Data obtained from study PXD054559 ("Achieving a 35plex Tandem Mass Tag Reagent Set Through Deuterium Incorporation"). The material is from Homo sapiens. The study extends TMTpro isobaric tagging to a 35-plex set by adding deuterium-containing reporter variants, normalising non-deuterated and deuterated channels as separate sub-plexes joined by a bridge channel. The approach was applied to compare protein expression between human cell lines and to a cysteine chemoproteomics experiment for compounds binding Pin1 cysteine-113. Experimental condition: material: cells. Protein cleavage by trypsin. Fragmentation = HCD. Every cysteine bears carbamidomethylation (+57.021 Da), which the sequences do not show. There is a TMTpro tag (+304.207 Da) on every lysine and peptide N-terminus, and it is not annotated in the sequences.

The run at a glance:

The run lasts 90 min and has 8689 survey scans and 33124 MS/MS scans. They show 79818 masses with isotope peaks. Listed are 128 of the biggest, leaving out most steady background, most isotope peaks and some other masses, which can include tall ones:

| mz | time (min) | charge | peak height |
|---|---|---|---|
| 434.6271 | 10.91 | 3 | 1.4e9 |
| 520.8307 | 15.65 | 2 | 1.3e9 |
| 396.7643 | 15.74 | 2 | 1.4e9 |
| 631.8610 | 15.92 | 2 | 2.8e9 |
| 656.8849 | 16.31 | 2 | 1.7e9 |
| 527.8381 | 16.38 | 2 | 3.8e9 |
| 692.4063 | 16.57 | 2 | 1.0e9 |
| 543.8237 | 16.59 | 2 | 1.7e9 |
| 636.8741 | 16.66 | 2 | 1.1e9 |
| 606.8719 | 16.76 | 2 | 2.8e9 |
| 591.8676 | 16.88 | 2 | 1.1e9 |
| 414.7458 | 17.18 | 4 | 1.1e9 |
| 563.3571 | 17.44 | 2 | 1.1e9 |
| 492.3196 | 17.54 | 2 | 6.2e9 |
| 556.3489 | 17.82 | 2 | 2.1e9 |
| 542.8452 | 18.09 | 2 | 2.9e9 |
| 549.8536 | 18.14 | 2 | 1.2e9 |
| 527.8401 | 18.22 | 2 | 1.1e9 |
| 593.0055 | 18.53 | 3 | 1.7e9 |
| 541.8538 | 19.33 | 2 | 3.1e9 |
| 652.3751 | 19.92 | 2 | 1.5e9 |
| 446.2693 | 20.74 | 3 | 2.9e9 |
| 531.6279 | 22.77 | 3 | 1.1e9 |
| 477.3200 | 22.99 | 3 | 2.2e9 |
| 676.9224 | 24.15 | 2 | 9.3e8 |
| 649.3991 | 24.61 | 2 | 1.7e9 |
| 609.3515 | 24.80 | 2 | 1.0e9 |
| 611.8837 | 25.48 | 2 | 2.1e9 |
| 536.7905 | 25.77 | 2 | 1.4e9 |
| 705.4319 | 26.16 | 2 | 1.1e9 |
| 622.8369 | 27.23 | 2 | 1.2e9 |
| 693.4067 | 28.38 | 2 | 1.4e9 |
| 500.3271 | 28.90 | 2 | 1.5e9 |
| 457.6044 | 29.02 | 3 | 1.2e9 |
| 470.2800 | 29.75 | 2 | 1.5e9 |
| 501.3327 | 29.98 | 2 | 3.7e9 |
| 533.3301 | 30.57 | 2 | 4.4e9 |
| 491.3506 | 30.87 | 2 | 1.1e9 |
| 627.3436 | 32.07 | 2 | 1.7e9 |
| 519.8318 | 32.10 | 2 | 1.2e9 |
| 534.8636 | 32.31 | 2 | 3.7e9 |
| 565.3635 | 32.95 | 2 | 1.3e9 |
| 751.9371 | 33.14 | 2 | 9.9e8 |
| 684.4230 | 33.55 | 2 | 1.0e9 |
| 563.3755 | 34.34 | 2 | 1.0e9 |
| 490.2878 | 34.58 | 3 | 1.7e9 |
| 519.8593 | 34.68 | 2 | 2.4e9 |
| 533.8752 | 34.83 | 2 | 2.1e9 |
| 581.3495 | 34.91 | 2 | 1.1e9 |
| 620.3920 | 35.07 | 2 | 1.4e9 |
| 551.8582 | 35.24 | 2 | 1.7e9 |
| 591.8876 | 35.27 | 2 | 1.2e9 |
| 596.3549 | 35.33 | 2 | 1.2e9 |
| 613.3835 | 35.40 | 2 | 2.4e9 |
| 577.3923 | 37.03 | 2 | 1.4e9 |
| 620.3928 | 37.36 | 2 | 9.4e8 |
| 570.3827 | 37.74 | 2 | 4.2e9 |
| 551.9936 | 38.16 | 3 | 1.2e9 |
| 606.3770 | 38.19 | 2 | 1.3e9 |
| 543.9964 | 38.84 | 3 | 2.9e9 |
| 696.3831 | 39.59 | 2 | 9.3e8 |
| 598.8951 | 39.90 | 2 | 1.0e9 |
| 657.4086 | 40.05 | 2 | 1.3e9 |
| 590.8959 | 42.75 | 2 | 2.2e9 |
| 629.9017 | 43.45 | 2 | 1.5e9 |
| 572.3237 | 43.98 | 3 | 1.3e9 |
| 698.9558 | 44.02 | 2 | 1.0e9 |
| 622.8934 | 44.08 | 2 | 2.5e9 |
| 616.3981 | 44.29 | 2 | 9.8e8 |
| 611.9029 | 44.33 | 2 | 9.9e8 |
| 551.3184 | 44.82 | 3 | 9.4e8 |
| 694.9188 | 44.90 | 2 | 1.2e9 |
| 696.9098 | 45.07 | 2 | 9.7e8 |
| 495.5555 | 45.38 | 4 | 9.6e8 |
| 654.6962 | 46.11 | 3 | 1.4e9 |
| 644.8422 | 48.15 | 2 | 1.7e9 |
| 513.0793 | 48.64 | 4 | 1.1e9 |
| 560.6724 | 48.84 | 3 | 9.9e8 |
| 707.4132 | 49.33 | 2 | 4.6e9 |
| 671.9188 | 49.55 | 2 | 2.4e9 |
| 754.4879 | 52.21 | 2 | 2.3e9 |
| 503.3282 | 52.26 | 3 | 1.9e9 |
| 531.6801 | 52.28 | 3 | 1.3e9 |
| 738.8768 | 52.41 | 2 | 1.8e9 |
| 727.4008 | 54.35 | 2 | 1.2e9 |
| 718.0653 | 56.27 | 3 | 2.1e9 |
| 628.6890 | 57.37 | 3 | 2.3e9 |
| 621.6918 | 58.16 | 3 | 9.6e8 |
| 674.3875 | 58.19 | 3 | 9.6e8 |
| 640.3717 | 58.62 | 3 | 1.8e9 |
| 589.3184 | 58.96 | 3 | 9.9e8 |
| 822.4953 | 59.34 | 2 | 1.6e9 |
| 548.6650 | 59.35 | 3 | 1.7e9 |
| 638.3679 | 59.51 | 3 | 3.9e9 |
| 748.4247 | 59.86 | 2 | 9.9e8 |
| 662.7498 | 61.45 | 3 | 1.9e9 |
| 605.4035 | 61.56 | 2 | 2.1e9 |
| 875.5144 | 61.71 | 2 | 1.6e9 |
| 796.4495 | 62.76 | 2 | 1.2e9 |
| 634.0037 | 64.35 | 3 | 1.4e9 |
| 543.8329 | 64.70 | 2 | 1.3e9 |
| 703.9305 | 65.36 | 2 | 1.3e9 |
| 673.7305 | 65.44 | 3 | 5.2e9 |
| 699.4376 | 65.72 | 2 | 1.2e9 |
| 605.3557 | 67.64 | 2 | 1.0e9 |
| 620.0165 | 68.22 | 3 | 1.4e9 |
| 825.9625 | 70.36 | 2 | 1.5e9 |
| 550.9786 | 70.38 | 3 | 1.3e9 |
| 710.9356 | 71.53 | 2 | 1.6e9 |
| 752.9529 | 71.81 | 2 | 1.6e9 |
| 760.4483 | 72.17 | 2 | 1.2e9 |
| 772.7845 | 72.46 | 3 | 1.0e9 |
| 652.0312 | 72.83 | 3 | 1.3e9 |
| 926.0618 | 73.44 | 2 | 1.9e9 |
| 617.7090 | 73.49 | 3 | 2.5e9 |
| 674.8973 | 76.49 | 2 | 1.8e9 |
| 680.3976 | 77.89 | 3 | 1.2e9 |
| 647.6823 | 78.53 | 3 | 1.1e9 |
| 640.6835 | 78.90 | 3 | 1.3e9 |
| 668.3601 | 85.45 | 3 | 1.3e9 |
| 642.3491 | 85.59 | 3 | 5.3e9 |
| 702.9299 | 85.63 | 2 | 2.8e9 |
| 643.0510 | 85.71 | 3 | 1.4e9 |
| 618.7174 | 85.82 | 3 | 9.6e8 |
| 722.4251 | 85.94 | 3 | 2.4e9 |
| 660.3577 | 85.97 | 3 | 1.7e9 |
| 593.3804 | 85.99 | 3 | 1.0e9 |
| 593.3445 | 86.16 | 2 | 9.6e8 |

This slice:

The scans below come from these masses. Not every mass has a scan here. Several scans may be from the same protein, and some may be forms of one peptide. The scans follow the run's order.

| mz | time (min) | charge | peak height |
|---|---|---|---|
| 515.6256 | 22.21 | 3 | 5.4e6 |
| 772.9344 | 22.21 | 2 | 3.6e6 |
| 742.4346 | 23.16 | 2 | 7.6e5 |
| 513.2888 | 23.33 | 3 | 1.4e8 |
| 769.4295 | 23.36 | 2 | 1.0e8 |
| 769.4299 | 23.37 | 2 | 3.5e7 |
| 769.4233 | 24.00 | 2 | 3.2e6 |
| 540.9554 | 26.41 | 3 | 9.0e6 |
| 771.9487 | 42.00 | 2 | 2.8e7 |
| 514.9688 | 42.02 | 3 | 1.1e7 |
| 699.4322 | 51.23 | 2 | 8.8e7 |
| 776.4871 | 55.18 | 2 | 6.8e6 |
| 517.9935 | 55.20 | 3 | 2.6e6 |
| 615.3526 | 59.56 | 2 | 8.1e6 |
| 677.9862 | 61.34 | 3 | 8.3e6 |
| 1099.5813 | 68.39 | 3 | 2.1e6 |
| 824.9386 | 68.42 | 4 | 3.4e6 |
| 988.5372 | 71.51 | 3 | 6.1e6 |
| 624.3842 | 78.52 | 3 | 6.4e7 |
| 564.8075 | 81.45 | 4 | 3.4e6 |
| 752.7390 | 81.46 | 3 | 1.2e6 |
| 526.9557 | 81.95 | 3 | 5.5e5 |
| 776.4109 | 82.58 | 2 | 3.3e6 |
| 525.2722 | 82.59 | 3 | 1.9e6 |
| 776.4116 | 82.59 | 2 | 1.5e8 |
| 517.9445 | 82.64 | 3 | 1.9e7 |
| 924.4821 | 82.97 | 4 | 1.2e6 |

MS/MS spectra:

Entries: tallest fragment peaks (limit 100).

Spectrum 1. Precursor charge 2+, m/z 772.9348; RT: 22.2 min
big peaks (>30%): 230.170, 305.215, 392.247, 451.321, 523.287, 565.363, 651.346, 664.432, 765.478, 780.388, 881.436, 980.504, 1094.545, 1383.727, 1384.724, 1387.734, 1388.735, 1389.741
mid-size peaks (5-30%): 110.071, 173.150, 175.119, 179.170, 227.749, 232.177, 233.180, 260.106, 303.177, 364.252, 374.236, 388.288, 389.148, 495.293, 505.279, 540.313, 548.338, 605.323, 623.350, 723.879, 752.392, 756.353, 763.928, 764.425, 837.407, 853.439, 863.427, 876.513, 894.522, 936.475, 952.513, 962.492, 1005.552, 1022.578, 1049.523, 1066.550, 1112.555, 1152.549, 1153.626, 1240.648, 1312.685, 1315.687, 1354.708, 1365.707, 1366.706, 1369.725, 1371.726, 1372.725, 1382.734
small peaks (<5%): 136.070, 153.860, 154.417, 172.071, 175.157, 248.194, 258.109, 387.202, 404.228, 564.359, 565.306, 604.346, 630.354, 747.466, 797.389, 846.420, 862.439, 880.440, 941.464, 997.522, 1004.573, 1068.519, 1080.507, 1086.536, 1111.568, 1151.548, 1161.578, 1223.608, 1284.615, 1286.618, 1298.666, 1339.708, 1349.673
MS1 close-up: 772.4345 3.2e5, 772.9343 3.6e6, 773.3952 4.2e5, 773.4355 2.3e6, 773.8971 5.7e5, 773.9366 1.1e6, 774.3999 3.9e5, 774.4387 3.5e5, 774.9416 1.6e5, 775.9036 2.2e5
Sequence: SMQETVNK (confidence 0.99)
Peak annotations:
internal QE 258.109
internal MQ 260.106
tag ion 305.215
a1 364.252
y4-H2O^2 374.236
internal MQE 389.148
b1 392.247
y1 451.321
a2 495.293
b2-H2O 505.279
b2 523.287
y2-NH3 548.338
y2 565.363
a3 623.350
b3 651.346
y3 664.432
y4-H2O 747.466
a4 752.392
precursor-H2O^2 763.928
precursor-NH3^2 764.425
y4 765.478
b4 780.388
a5 853.439
b5-H2O 863.427
y5-H2O 876.513
b5 881.436
y5 894.522
a6 952.513
b6-H2O 962.492
b6 980.504
y6-H2O 1004.573
y6-NH3 1005.552
y6 1022.578
a7 1066.550
b7 1094.545
y7 1153.626

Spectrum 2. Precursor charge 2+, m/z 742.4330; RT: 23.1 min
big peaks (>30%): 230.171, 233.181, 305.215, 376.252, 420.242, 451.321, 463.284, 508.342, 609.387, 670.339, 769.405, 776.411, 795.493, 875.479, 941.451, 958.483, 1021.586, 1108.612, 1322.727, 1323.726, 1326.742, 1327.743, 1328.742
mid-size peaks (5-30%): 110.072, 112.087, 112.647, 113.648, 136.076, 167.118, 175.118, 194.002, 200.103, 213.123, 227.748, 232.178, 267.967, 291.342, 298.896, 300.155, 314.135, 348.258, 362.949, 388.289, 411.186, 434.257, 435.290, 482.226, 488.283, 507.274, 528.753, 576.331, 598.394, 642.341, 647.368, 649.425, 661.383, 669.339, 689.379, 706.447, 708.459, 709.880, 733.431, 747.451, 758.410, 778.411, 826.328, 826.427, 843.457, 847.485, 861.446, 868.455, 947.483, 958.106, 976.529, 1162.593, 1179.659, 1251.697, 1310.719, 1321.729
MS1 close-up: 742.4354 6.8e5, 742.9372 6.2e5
Sequence: ASPESVTGK (confidence 0.99)
Peak annotations:
tag ion 305.215
internal SPE 314.135
a1 348.258
b1 376.252
a2 435.290
y1 451.321
b2 463.284
y2 508.342
y3 609.387
a4 661.383
b4 689.379
y4 708.459
precursor-H2O^2 733.431
b5 776.411
y5 795.493
a6 847.485
b6 875.479
b7 976.529
y7 1021.586
y8 1108.612

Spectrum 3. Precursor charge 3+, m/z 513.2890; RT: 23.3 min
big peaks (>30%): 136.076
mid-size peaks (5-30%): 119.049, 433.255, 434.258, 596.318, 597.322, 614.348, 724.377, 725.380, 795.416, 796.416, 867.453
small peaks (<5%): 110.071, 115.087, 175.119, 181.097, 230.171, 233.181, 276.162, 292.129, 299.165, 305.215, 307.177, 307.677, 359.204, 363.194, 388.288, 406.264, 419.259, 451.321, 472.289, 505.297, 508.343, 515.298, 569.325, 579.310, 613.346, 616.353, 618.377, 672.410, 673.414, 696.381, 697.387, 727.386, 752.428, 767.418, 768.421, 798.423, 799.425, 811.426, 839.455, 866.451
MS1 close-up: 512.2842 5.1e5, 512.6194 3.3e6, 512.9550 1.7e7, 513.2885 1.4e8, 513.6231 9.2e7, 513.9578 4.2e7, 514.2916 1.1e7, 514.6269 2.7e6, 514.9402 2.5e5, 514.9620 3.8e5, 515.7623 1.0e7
Sequence: EYQAAYGK (confidence 0.99)
Peak annotations:
immonium Y 136.076
internal YQ 292.129
tag ion 305.215
a1 406.264
b1 434.258
y1 451.321
y2 508.343
a2 569.325
b2-H2O 579.310
b2 597.322
a3 697.387
b3 725.380
a4 768.421
b4 796.416
a5 839.455
b5 867.453

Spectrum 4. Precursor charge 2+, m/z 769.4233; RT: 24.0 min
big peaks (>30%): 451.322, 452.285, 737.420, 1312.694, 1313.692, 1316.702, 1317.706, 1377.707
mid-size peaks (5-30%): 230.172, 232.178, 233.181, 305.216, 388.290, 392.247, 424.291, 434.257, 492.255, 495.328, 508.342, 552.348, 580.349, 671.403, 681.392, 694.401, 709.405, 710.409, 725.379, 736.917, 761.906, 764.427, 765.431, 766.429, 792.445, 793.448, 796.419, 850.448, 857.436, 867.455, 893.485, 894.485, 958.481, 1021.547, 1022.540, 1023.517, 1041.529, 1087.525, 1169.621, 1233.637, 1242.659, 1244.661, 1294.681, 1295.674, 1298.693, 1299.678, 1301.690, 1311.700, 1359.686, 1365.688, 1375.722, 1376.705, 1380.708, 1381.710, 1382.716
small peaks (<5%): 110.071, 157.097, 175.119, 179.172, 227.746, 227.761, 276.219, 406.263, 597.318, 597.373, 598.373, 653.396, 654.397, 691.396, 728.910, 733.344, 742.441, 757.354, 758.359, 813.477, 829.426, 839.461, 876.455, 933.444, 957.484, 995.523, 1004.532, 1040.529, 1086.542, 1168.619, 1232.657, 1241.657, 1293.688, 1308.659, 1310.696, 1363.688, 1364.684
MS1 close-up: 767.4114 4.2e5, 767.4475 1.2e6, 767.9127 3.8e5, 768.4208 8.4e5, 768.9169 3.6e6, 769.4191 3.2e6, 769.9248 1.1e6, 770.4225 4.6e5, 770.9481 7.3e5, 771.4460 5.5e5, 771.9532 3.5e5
Same neutral mass as scan 3, in a different charge state. The peaks in common include that scan's b1, b2, b3, b4, b5, y1 and y2.
Sequence: EYQAAYGK (confidence 0.90)
Peak annotations:
tag ion 305.216
a1 406.263
b1 434.257
y1 451.322
y2 508.342
b2 597.318
y3-H2O 653.396
y3 671.403
b3 725.379
y4 742.441
b4 796.419
y5 813.477
a5 839.461
b5 867.455
b7 1087.525

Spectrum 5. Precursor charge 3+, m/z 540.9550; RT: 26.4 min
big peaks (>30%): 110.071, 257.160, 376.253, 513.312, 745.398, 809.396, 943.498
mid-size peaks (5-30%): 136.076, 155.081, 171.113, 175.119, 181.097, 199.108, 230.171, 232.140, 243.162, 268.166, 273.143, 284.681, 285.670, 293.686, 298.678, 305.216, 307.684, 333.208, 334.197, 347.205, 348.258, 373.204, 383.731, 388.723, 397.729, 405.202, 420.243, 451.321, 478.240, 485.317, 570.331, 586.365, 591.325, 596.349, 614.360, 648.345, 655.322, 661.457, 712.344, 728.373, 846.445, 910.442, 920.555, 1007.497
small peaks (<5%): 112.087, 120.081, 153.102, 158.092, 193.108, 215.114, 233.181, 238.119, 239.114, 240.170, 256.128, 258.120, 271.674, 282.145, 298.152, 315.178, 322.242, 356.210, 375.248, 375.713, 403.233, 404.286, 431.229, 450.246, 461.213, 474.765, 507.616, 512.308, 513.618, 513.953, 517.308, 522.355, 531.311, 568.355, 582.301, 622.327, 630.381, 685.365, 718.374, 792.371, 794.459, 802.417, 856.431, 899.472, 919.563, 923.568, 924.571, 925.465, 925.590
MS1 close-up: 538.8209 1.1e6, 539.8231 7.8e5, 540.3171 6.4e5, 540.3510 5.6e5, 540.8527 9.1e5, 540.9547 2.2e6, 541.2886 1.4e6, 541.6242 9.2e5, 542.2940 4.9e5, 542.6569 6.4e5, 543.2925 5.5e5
Sequence: AHTPTPGIYM[Oxidation]GR (confidence 0.99)
Peak annotations:
immonium H 110.071
immonium R-NH3 112.087
immonium Y 136.076
internal PG 155.081
y1-NH3 158.092
internal GI 171.113
y1 175.119
internal TP-H2O 181.097
internal TP 199.108
y2-NH3 215.114
y2 232.140
internal TPG-H2O 238.119
internal HT 239.114
internal TPG 256.128
b2^2 257.160
internal PGI 268.166
b3-H2O^2 298.678
tag ion 305.216
b3^2 307.684
y3-CH4SO 315.178
b4-H2O^2 347.205
a1 348.258
b4^2 356.210
y7-CH4SO^2 373.204
b1 376.253
b5-H2O^2 397.729
y7^2 405.202
internal PGIY 431.229
b7-H2O^2 474.765
y4-CH4SO 478.240
a2 485.317
b2 513.312
b8-H2O^2 531.311
a3 586.365
y5-CH4SO 591.325
b3-H2O 596.349
b3 614.360
y6-CH4SO 648.345
y5 655.322
y6 712.344
y7-CH4SO 745.398
y7-NH3 792.371
b5-H2O 794.459
y7 809.396
y8-CH4SO 846.445
y8 910.442
y9-CH4SO 943.498
y9 1007.497

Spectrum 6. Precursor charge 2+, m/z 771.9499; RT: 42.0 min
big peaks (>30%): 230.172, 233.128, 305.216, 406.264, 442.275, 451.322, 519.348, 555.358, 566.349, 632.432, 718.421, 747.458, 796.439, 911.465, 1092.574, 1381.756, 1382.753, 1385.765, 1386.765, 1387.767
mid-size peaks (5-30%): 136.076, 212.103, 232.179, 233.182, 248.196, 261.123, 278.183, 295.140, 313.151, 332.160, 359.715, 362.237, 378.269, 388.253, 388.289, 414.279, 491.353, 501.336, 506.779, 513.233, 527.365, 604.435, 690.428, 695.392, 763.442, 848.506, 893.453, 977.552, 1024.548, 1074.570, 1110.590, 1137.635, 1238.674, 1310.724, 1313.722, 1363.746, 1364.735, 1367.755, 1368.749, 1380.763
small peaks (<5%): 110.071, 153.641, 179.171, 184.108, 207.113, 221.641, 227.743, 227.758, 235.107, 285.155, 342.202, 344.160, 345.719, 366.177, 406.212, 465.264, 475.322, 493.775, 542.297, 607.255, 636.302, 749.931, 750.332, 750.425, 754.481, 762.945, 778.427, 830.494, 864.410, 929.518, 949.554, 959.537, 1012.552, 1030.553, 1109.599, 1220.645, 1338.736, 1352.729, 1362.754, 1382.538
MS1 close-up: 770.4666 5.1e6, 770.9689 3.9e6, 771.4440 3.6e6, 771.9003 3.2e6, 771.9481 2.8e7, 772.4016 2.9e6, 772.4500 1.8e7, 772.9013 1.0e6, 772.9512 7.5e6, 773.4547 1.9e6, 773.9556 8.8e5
Sequence: TLLDTEDK (confidence 0.99)
Peak annotations:
tag ion 305.216
internal LLD 342.202
a1 378.269
b1 406.264
y1 451.322
a2 491.353
b2-H2O 501.336
b2 519.348
y2 566.349
a3 604.435
b3 632.432
y3 695.392
b4 747.458
precursor-H2O^2 762.945
precursor-NH3^2 763.442
y4-H2O 778.427
y4 796.439
b5-H2O 830.494
b5 848.506
y5-H2O 893.453
y5 911.465
a6 949.554
b6-H2O 959.537
b6 977.552
y6 1024.548
b7-H2O 1074.570
b7 1092.574
y7 1137.635

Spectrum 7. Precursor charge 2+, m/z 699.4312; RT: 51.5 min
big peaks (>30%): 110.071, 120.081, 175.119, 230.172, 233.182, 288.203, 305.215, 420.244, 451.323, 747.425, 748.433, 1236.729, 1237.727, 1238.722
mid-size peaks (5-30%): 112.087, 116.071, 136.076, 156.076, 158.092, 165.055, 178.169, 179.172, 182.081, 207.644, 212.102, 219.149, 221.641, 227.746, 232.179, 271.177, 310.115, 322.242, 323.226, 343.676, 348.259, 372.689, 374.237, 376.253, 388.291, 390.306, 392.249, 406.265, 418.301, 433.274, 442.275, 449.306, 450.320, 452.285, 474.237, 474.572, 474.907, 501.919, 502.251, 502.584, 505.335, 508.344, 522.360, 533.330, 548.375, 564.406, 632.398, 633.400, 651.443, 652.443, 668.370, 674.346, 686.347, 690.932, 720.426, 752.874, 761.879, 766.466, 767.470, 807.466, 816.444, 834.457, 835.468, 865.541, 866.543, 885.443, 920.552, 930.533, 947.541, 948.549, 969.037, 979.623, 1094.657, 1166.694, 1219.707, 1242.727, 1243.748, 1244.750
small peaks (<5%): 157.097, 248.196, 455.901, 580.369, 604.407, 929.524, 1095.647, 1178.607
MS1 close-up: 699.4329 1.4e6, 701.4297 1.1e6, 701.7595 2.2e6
Sequence: DIVDSIK (confidence 0.70) / DLVDSLK (confidence 0.30)
I/L variants: identical fragment masses.
Peak annotations under the best match:
tag ion 305.215
a1 392.249
b1 420.244
y5^2 433.274
y1 451.323
a2 505.335
b2 533.330
y2 564.406
a3 604.407
b3 632.398
y3 651.443
b4 747.425
y4 766.466
b5-H2O 816.444
b5 834.457
y5 865.541
b6-H2O 929.524
b6 947.541

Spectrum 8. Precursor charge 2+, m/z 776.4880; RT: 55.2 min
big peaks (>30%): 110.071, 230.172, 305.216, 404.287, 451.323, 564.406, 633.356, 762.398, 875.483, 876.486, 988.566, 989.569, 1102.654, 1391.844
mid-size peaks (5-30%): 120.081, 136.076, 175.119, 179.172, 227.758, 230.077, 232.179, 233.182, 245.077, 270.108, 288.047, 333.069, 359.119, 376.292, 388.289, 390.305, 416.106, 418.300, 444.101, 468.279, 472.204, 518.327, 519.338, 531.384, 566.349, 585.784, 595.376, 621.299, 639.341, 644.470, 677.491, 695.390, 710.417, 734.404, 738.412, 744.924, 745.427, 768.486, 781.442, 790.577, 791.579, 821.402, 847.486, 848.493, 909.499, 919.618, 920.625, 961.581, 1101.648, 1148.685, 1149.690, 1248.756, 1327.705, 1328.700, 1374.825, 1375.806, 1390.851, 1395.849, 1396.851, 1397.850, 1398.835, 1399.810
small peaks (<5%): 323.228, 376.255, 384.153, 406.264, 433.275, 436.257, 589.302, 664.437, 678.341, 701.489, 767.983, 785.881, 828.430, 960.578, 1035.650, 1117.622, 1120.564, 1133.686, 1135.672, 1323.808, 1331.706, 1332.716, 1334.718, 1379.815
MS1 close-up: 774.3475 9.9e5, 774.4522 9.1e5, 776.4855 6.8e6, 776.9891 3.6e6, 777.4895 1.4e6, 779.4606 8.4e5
Sequence: VNDEIIIK (confidence 0.99)
Peak annotations:
tag ion 305.216
internal NDE 359.119
a1 376.292
b1 404.287
y1 451.323
internal NDEI 472.204
b2 518.327
y2 564.406
b3 633.356
y3 677.491
a4 734.404
b4 762.398
y4 790.577
a5 847.486
b5 875.483
y5 919.618
a6 960.578
b6 988.566
b7 1101.648
y7 1148.685

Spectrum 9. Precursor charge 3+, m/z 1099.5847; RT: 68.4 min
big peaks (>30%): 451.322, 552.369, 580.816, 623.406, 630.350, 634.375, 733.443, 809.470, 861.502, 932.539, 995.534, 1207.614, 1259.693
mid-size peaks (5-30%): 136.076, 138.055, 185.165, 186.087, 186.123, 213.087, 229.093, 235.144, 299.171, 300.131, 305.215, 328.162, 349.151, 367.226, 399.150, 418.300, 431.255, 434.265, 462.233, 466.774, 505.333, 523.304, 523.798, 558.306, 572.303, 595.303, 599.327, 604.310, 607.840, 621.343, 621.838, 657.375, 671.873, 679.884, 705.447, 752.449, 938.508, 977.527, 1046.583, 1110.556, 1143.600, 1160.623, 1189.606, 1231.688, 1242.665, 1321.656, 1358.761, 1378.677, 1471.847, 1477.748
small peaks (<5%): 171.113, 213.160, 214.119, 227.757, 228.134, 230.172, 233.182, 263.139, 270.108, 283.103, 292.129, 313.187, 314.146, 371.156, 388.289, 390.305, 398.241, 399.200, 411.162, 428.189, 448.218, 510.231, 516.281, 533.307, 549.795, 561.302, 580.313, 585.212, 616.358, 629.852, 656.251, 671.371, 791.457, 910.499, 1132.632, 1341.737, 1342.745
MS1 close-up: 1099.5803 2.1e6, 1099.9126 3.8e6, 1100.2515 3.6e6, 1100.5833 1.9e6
Sequence: ISEVQANNVVLGQYVGNPDGEGEATK (confidence 0.99)
Peak annotations:
immonium Y 136.076
internal LG 171.113
internal VL-CO 185.165
internal AN 186.087
internal NV-CO 186.123
internal PD 213.087
internal VL 213.160
internal NV 214.119
internal VQ 228.134
internal NN 229.093
internal YV-CO 235.144
internal YV 263.139
internal PDG 270.108
internal QY 292.129
internal VQA 299.171
internal ANN 300.131
tag ion 305.215
internal NVV 313.187
internal QAN 314.146
internal NNV 328.162
internal GQY 349.151
a1 390.305
internal VLGQ 398.241
internal PDGE 399.150
internal ANNV 399.200
b1 418.300
internal QANN 428.189
internal GQYV 448.218
y1 451.322
internal LGQY 462.233
b2 505.333
y2 552.369
internal PDGEGE 585.212
y9-H2O^2 595.303
y9^2 604.310
b3-H2O 616.358
y3 623.406
b3 634.375
a4 705.447
b4 733.443
y4 752.449
y5-H2O 791.457
y5 809.470
b5 861.502
b6 932.539
y6 938.508
y7-H2O 977.527
y7 995.534
b7 1046.583
y8 1110.556
a8 1132.632
b8-NH3 1143.600
b8 1160.623
y9-H2O 1189.606
y9 1207.614
b9-NH3 1242.665
b9 1259.693
y10 1321.656
b10-NH3 1341.737
b10-NH3 13C 1342.745
b10 1358.761
y11 1378.677
b11 1471.847
y12 1477.748

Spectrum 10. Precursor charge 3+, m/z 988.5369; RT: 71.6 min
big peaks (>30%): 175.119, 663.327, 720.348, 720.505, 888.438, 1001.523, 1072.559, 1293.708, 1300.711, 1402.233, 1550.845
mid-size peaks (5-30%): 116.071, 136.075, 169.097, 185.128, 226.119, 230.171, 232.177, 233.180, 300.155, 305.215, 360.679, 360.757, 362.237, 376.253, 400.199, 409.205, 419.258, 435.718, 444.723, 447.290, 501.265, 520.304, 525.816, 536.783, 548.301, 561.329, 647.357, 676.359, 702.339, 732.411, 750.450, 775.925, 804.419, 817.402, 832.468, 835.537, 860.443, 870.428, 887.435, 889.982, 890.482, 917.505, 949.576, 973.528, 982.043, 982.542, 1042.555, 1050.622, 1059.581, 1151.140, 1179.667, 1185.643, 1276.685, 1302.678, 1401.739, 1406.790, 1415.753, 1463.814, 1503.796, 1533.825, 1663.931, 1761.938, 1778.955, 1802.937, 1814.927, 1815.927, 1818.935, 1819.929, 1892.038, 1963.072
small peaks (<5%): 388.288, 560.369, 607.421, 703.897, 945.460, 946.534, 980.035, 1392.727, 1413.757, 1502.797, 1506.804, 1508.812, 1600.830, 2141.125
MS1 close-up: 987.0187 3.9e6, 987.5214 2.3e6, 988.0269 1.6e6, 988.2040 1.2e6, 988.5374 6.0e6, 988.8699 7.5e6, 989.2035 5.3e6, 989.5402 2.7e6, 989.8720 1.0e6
Sequence: GGEDGPAIAIDLSGINETNDLKR (confidence 0.99)
Peak annotations:
internal PA 169.097
y1 175.119
internal AI 185.128
internal GPA 226.119
internal AID 300.155
tag ion 305.215
y3^2 360.757
b1 362.237
b2 419.258
a3 520.304
y6^2 525.816
b3 548.301
y2 607.421
y8^2 647.357
b4 663.327
b5-H2O 702.339
y9^2 703.897
b5 720.348
y3 720.505
y10^2 732.411
y11^2 775.925
b6 817.402
y12^2 832.468
y4 835.537
a7 860.443
b7-H2O 870.428
b7 888.438
y13^2 889.982
y13^2 13C 890.482
y5 949.576
y15-NH3^2 973.528
y15^2 982.043
precursor-H2O^3 982.542
b8 1001.523
y6 1050.622
b9 1072.559
y19^2 1151.140
y7 1179.667
b10 1185.643
y8-NH3 1276.685
y8 1293.708
y9 1406.790
b12 1413.757
y10 1463.814
y11-NH3 1533.825
y11 1550.845
y12 1663.931
y13-NH3 1761.938
y13 1778.955
y14 1892.038
y15 1963.072

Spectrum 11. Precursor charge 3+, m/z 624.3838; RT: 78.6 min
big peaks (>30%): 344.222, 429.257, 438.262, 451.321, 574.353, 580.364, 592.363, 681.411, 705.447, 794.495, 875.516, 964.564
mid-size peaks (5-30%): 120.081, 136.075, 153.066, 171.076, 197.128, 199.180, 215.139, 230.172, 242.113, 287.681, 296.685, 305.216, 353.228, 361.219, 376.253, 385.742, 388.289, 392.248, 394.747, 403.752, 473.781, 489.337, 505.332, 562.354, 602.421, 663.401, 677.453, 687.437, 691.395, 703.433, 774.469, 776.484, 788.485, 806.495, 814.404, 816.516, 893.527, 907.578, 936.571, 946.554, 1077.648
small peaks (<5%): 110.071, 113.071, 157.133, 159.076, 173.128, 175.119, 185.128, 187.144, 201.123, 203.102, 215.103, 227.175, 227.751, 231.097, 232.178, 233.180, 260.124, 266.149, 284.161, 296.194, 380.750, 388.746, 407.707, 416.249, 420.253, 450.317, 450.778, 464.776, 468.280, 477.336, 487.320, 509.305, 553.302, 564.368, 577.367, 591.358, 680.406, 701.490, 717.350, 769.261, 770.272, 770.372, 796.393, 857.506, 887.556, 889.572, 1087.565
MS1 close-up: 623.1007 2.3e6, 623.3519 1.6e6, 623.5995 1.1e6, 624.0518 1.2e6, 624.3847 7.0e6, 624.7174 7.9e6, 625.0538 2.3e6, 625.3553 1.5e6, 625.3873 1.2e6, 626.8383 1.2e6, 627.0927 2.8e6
Sequence: SISITSALLTEK (confidence 0.99)
Peak annotations:
internal AL-CO 157.133
internal SA 159.076
internal IS-CO 173.128
internal AL 185.128
internal IT-CO 187.144
internal IT-H2O 197.128
internal LL-CO 199.180
internal IS 201.123
internal TE-CO 203.102
internal IT 215.139
internal LL 227.175
internal TE 231.097
internal TSA-H2O 242.113
internal TSA 260.124
tag ion 305.216
y4-H2O^2 388.746
b1 392.248
y1 451.321
a2 477.336
b2-H2O 487.320
b2 505.332
y2-H2O 562.354
a3 564.368
b3-H2O 574.353
y2 580.364
b3 592.363
y3-H2O 663.401
a4 677.453
y3 681.411
b4-H2O 687.437
b4 705.447
y4-H2O 776.484
b5-H2O 788.485
y4 794.495
b5 806.495
b6-H2O 875.516
y5-H2O 889.572
b6 893.527
y5 907.578
a7 936.571
b7-H2O 946.554
b7 964.564
b8 1077.648

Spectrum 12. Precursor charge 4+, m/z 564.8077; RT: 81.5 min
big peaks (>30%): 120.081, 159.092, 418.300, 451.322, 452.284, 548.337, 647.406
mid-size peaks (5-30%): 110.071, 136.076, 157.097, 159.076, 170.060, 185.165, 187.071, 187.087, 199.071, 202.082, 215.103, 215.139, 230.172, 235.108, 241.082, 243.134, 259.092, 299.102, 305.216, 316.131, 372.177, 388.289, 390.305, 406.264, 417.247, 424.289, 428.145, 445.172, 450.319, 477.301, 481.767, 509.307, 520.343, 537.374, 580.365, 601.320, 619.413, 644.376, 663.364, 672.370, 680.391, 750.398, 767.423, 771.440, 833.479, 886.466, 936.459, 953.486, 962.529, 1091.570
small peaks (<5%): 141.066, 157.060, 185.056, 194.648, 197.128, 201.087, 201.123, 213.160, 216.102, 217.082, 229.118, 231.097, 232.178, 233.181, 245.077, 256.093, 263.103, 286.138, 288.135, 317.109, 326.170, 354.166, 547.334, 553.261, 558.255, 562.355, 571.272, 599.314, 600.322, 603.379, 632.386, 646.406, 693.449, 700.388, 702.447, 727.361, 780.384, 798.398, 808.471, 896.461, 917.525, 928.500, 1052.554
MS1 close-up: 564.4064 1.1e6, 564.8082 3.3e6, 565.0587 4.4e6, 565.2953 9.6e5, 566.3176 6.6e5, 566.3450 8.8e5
Sequence: TAAVWEEIVGESNDK (confidence 0.99)
Peak annotations:
internal VG 157.097
internal GE-CO 159.076
immonium W 159.092
internal IV-CO 185.165
internal GE 187.071
internal ES-H2O 199.071
internal SN 202.082
internal IV 213.160
internal EI-CO 215.139
internal ES 217.082
internal EE-CO 231.097
internal EE-H2O 241.082
internal EI 243.134
internal EE 259.092
internal VGE 286.138
internal WE-CO 288.135
tag ion 305.216
internal WE 316.131
internal SND 317.109
internal EEI-H2O 354.166
internal EEI 372.177
b1 406.264
internal WEE 445.172
y1 451.322
b2 477.301
a3 520.343
b3 548.337
internal WEEI 558.255
a4 619.413
b4 647.406
y3-NH3 663.364
y3 680.391
y4-NH3 750.398
y4 767.423
b5 833.479
y5 896.461
y6-NH3 936.459
y6 953.486
b6 962.529
y7 1052.554
b7 1091.570

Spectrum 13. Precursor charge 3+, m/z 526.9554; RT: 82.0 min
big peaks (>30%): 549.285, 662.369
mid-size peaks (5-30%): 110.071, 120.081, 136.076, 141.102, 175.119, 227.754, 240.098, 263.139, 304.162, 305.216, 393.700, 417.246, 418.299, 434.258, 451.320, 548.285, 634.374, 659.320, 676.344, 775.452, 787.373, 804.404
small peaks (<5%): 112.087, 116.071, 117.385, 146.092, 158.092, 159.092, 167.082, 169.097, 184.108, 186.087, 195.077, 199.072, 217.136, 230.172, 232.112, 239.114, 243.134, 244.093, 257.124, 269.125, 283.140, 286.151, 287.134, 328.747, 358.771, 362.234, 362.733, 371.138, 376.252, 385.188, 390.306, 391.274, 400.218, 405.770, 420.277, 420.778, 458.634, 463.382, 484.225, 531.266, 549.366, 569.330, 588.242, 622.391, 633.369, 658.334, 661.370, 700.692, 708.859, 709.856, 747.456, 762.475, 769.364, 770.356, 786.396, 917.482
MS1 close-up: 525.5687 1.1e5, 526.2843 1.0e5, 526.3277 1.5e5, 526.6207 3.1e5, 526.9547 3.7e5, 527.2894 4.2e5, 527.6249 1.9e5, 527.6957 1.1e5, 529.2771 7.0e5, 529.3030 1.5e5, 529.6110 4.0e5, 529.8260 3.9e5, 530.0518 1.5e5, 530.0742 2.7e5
Sequence: EDLLQQMLER (confidence 0.99)
Peak annotations:
immonium R-NH3 112.087
y1-NH3 158.092
y1 175.119
internal LE 243.134
internal QQ 257.124
y2-H2O 286.151
y2-NH3 287.134
y2 304.162
tag ion 305.216
y6-H2O^2 393.700
y3-NH3 400.218
y3 417.246
b1 434.258
y4 548.285
b2 549.285
a3 634.374
y5-H2O 658.334
y5-NH3 659.320
b3 662.369
y5 676.344
a4 747.456
b4 775.452
y6-H2O 786.396
y6-NH3 787.373
y6 804.404
y7 917.482

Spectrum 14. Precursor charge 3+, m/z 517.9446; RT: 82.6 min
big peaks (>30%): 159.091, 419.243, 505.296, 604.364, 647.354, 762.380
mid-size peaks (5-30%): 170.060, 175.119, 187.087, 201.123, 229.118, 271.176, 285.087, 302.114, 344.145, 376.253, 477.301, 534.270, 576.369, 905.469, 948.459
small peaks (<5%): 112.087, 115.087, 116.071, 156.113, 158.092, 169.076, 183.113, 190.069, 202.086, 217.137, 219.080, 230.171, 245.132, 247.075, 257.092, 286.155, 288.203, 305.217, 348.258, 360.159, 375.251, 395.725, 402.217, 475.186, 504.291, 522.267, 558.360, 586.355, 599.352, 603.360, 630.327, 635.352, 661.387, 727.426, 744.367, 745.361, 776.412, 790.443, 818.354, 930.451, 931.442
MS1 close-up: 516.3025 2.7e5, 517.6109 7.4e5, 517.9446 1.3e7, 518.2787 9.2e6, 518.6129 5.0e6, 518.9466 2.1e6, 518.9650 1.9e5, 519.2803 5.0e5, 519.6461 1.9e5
Sequence: AEVWDLDMLR (confidence 0.99)
Peak annotations:
immonium R-NH3 112.087
y1-NH3 158.092
immonium W 159.091
y1 175.119
internal EV-CO 201.123
internal ML-CO 217.137
internal DM-CO 219.080
internal EV 229.118
internal ML 245.132
internal DM 247.075
y2-NH3 271.176
internal VW 286.155
y2 288.203
internal WD 302.114
tag ion 305.217
internal DLD 344.145
a1 348.258
internal LDM 360.159
b1 376.253
y3-NH3 402.217
y3 419.243
internal DLDM 475.186
a2 477.301
b2 505.296
y4 534.270
a3 576.369
b3-H2O 586.355
b3 604.364
y5-NH3 630.327
y5 647.354
y6-H2O 744.367
y6-NH3 745.361
y6 762.380
precursor^2 776.412
b4 790.443
b5 905.469
y7-H2O 930.451
y7-NH3 931.442
y7 948.459

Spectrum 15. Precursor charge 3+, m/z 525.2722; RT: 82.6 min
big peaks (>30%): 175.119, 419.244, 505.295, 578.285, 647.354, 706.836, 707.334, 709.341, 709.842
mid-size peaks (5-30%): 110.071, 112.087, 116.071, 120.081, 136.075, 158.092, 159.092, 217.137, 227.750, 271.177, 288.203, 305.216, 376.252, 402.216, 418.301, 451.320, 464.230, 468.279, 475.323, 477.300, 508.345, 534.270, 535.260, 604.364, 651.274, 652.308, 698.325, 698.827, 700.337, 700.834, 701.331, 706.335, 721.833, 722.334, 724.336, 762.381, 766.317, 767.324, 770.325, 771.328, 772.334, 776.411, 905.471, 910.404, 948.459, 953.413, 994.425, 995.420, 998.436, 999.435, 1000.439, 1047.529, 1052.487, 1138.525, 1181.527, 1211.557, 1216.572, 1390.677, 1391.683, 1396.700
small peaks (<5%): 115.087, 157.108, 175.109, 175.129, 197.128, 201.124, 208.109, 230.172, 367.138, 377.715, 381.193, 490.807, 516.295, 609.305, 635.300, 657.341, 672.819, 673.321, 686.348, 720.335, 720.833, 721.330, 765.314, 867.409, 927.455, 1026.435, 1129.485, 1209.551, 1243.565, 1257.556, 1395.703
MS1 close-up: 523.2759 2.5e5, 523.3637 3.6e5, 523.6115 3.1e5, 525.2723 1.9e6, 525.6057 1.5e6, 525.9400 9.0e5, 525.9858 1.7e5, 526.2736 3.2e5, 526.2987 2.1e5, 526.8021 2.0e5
Relative to scan 14, the neutral mass is about 21.98 Da heavier. Shared peaks include that scan's b1, b2, b3, y1, y2, y3, y4 and y5. Moved by the same mass: scan 14's b5 to 927.455.
Sequence: AEVWDLDMLR with a sodium ion in place of a proton (+21.982 Da) (unlocalised) (confidence 0.90)
Peak annotations:
immonium R-NH3 112.087
y1-H2O 157.108
y1-NH3 158.092
immonium W 159.092
y1 175.119
y2-NH3 271.177
y2 288.203
tag ion 305.216
b1 376.252
y3-NH3 402.216
y3 419.244
a2 477.300
b2 505.295
y4 534.270
y8^2 535.260
b3 604.364
y5 647.354
b5 927.455
y7-NH3 953.413
y8-NH3 1052.487
y9-NH3 1181.527

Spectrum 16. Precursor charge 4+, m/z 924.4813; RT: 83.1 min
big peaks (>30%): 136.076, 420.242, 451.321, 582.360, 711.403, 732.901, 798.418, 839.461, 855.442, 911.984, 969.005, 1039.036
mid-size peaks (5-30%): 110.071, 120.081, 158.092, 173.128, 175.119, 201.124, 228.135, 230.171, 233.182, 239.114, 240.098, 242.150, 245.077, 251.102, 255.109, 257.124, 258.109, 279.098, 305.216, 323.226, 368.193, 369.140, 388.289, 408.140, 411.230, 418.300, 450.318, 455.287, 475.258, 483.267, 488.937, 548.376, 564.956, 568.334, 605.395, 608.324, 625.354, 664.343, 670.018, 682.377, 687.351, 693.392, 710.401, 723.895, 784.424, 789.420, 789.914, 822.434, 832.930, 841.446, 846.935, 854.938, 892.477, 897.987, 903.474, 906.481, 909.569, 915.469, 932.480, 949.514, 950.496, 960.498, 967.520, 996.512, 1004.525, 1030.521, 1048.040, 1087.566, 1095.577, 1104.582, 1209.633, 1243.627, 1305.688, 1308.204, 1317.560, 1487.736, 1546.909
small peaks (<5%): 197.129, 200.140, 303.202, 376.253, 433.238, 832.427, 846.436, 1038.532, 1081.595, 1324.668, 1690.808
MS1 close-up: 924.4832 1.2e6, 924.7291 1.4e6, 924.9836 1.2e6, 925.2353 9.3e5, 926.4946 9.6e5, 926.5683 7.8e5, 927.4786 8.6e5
Sequence: N[Deamidated]GKPENNTMNINASIYDEIQQEMK (confidence 0.99)
Peak annotations:
immonium Y 136.076
internal SI-CO 173.128
internal NI-CO 200.140
internal SI 201.124
internal NI 228.135
internal QE-H2O 240.098
internal IQ 242.150
internal DE 245.077
internal YD-CO 251.102
internal QQ 257.124
internal QE 258.109
internal YD 279.098
tag ion 305.216
internal YDE 408.140
y4-H2O^2 411.230
b1 420.242
y1 451.321
b3^2 455.287
y5-H2O^2 475.258
b5^2 568.334
y2 582.360
b6^2 625.354
b7^2 682.377
y3-H2O 693.392
y3 711.403
b8-H2O^2 723.895
b8^2 732.901
b9-H2O^2 789.420
b9-NH3^2 789.914
b9^2 798.418
y4-NH3 822.434
y4 839.461
b10-H2O^2 846.436
b10-NH3^2 846.935
b10^2 855.442
b11-NH3^2 903.474
b3 909.569
b11^2 911.984
y5-H2O 949.514
y5-NH3 950.496
b12-NH3^2 960.498
y5 967.520
b12^2 969.005
b13^2 1004.525
b14-H2O^2 1039.036
b14^2 1048.040
b15-H2O^2 1095.577
b15^2 1104.582
b17^2 1243.627
y8 1324.668
y9 1487.736

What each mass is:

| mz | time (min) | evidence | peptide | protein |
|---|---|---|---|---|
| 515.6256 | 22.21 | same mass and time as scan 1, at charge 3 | SMQETVNK | CLIP1 |
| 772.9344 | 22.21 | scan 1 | SMQETVNK | CLIP1 |
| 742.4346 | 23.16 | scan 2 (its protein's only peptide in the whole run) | ASPESVTGK | SMNDC1 (rests on one peptide) |
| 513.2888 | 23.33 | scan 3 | EYQAAYGK | ANXA3 |
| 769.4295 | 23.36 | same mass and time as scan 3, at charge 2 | EYQAAYGK | ANXA3 |
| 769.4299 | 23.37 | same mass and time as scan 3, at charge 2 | EYQAAYGK | ANXA3 |
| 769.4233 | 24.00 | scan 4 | EYQAAYGK | ANXA3 |
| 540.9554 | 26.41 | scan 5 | AHTPTPGIYM[Oxidation]GR | TRA2A |
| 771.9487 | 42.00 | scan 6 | TLLDTEDK | CLIP1 |
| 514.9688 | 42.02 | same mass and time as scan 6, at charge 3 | TLLDTEDK | CLIP1 |
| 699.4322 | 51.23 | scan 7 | DIVDSIK (I or L uncertain) | ANXA3 (or a close relative) |
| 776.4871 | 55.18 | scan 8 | VNDEIIIK | PLS1 |
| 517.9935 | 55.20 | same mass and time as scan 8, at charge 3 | VNDEIIIK | PLS1 |
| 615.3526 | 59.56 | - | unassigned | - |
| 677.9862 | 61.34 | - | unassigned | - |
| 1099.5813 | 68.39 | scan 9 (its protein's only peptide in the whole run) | ISEVQANNVVLGQYVGNPDGEGEATK | G6PD (rests on one peptide) |
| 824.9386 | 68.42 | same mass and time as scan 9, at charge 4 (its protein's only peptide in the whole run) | ISEVQANNVVLGQYVGNPDGEGEATK | G6PD (rests on one peptide) |
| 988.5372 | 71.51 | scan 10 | GGEDGPAIAIDLSGINETNDLKR | PLS1 |
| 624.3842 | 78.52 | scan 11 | SISITSALLTEK | CLIP1 |
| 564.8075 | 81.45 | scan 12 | TAAVWEEIVGESNDK | SEH1L |
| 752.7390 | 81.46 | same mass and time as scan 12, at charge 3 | TAAVWEEIVGESNDK | SEH1L |
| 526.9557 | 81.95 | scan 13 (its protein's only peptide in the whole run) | EDLLQQMLER | CLCN6 (rests on one peptide) |
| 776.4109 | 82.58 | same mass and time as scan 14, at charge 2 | AEVWDLDMLR | EDC4 |
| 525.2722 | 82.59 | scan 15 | AEVWDLDMLR, carrying a sodium ion in place of a proton (+21.982 Da) at an undetermined site | EDC4 |
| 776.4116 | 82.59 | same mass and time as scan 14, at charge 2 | AEVWDLDMLR | EDC4 |
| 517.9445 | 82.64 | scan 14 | AEVWDLDMLR | EDC4 |
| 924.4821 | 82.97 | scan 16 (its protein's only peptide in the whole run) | N[Deamidated]GKPENNTMNINASIYDEIQQEMK | SATB1 (rests on one peptide) |

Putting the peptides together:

- Scans 1, 6 and 11: 3 peptides of CAP-Gly domain-containing linker protein 1 (CLIP1, P30622). These scans cover residues 873-880, 1050-1057 and 1234-1245 of its 1438 residues.
- Scans 3, 4 and 7: 2 peptides of Annexin A3 (ANXA3, P12429). These scans cover residues 59-66 and 223-229 of its 323 residues. 1 of the peptides could also come from a close relative.
- Scans 8 and 10: 2 peptides of Plastin-1 (PLS1, Q14651). These scans cover residues 312-334 and 517-524 of its 629 residues.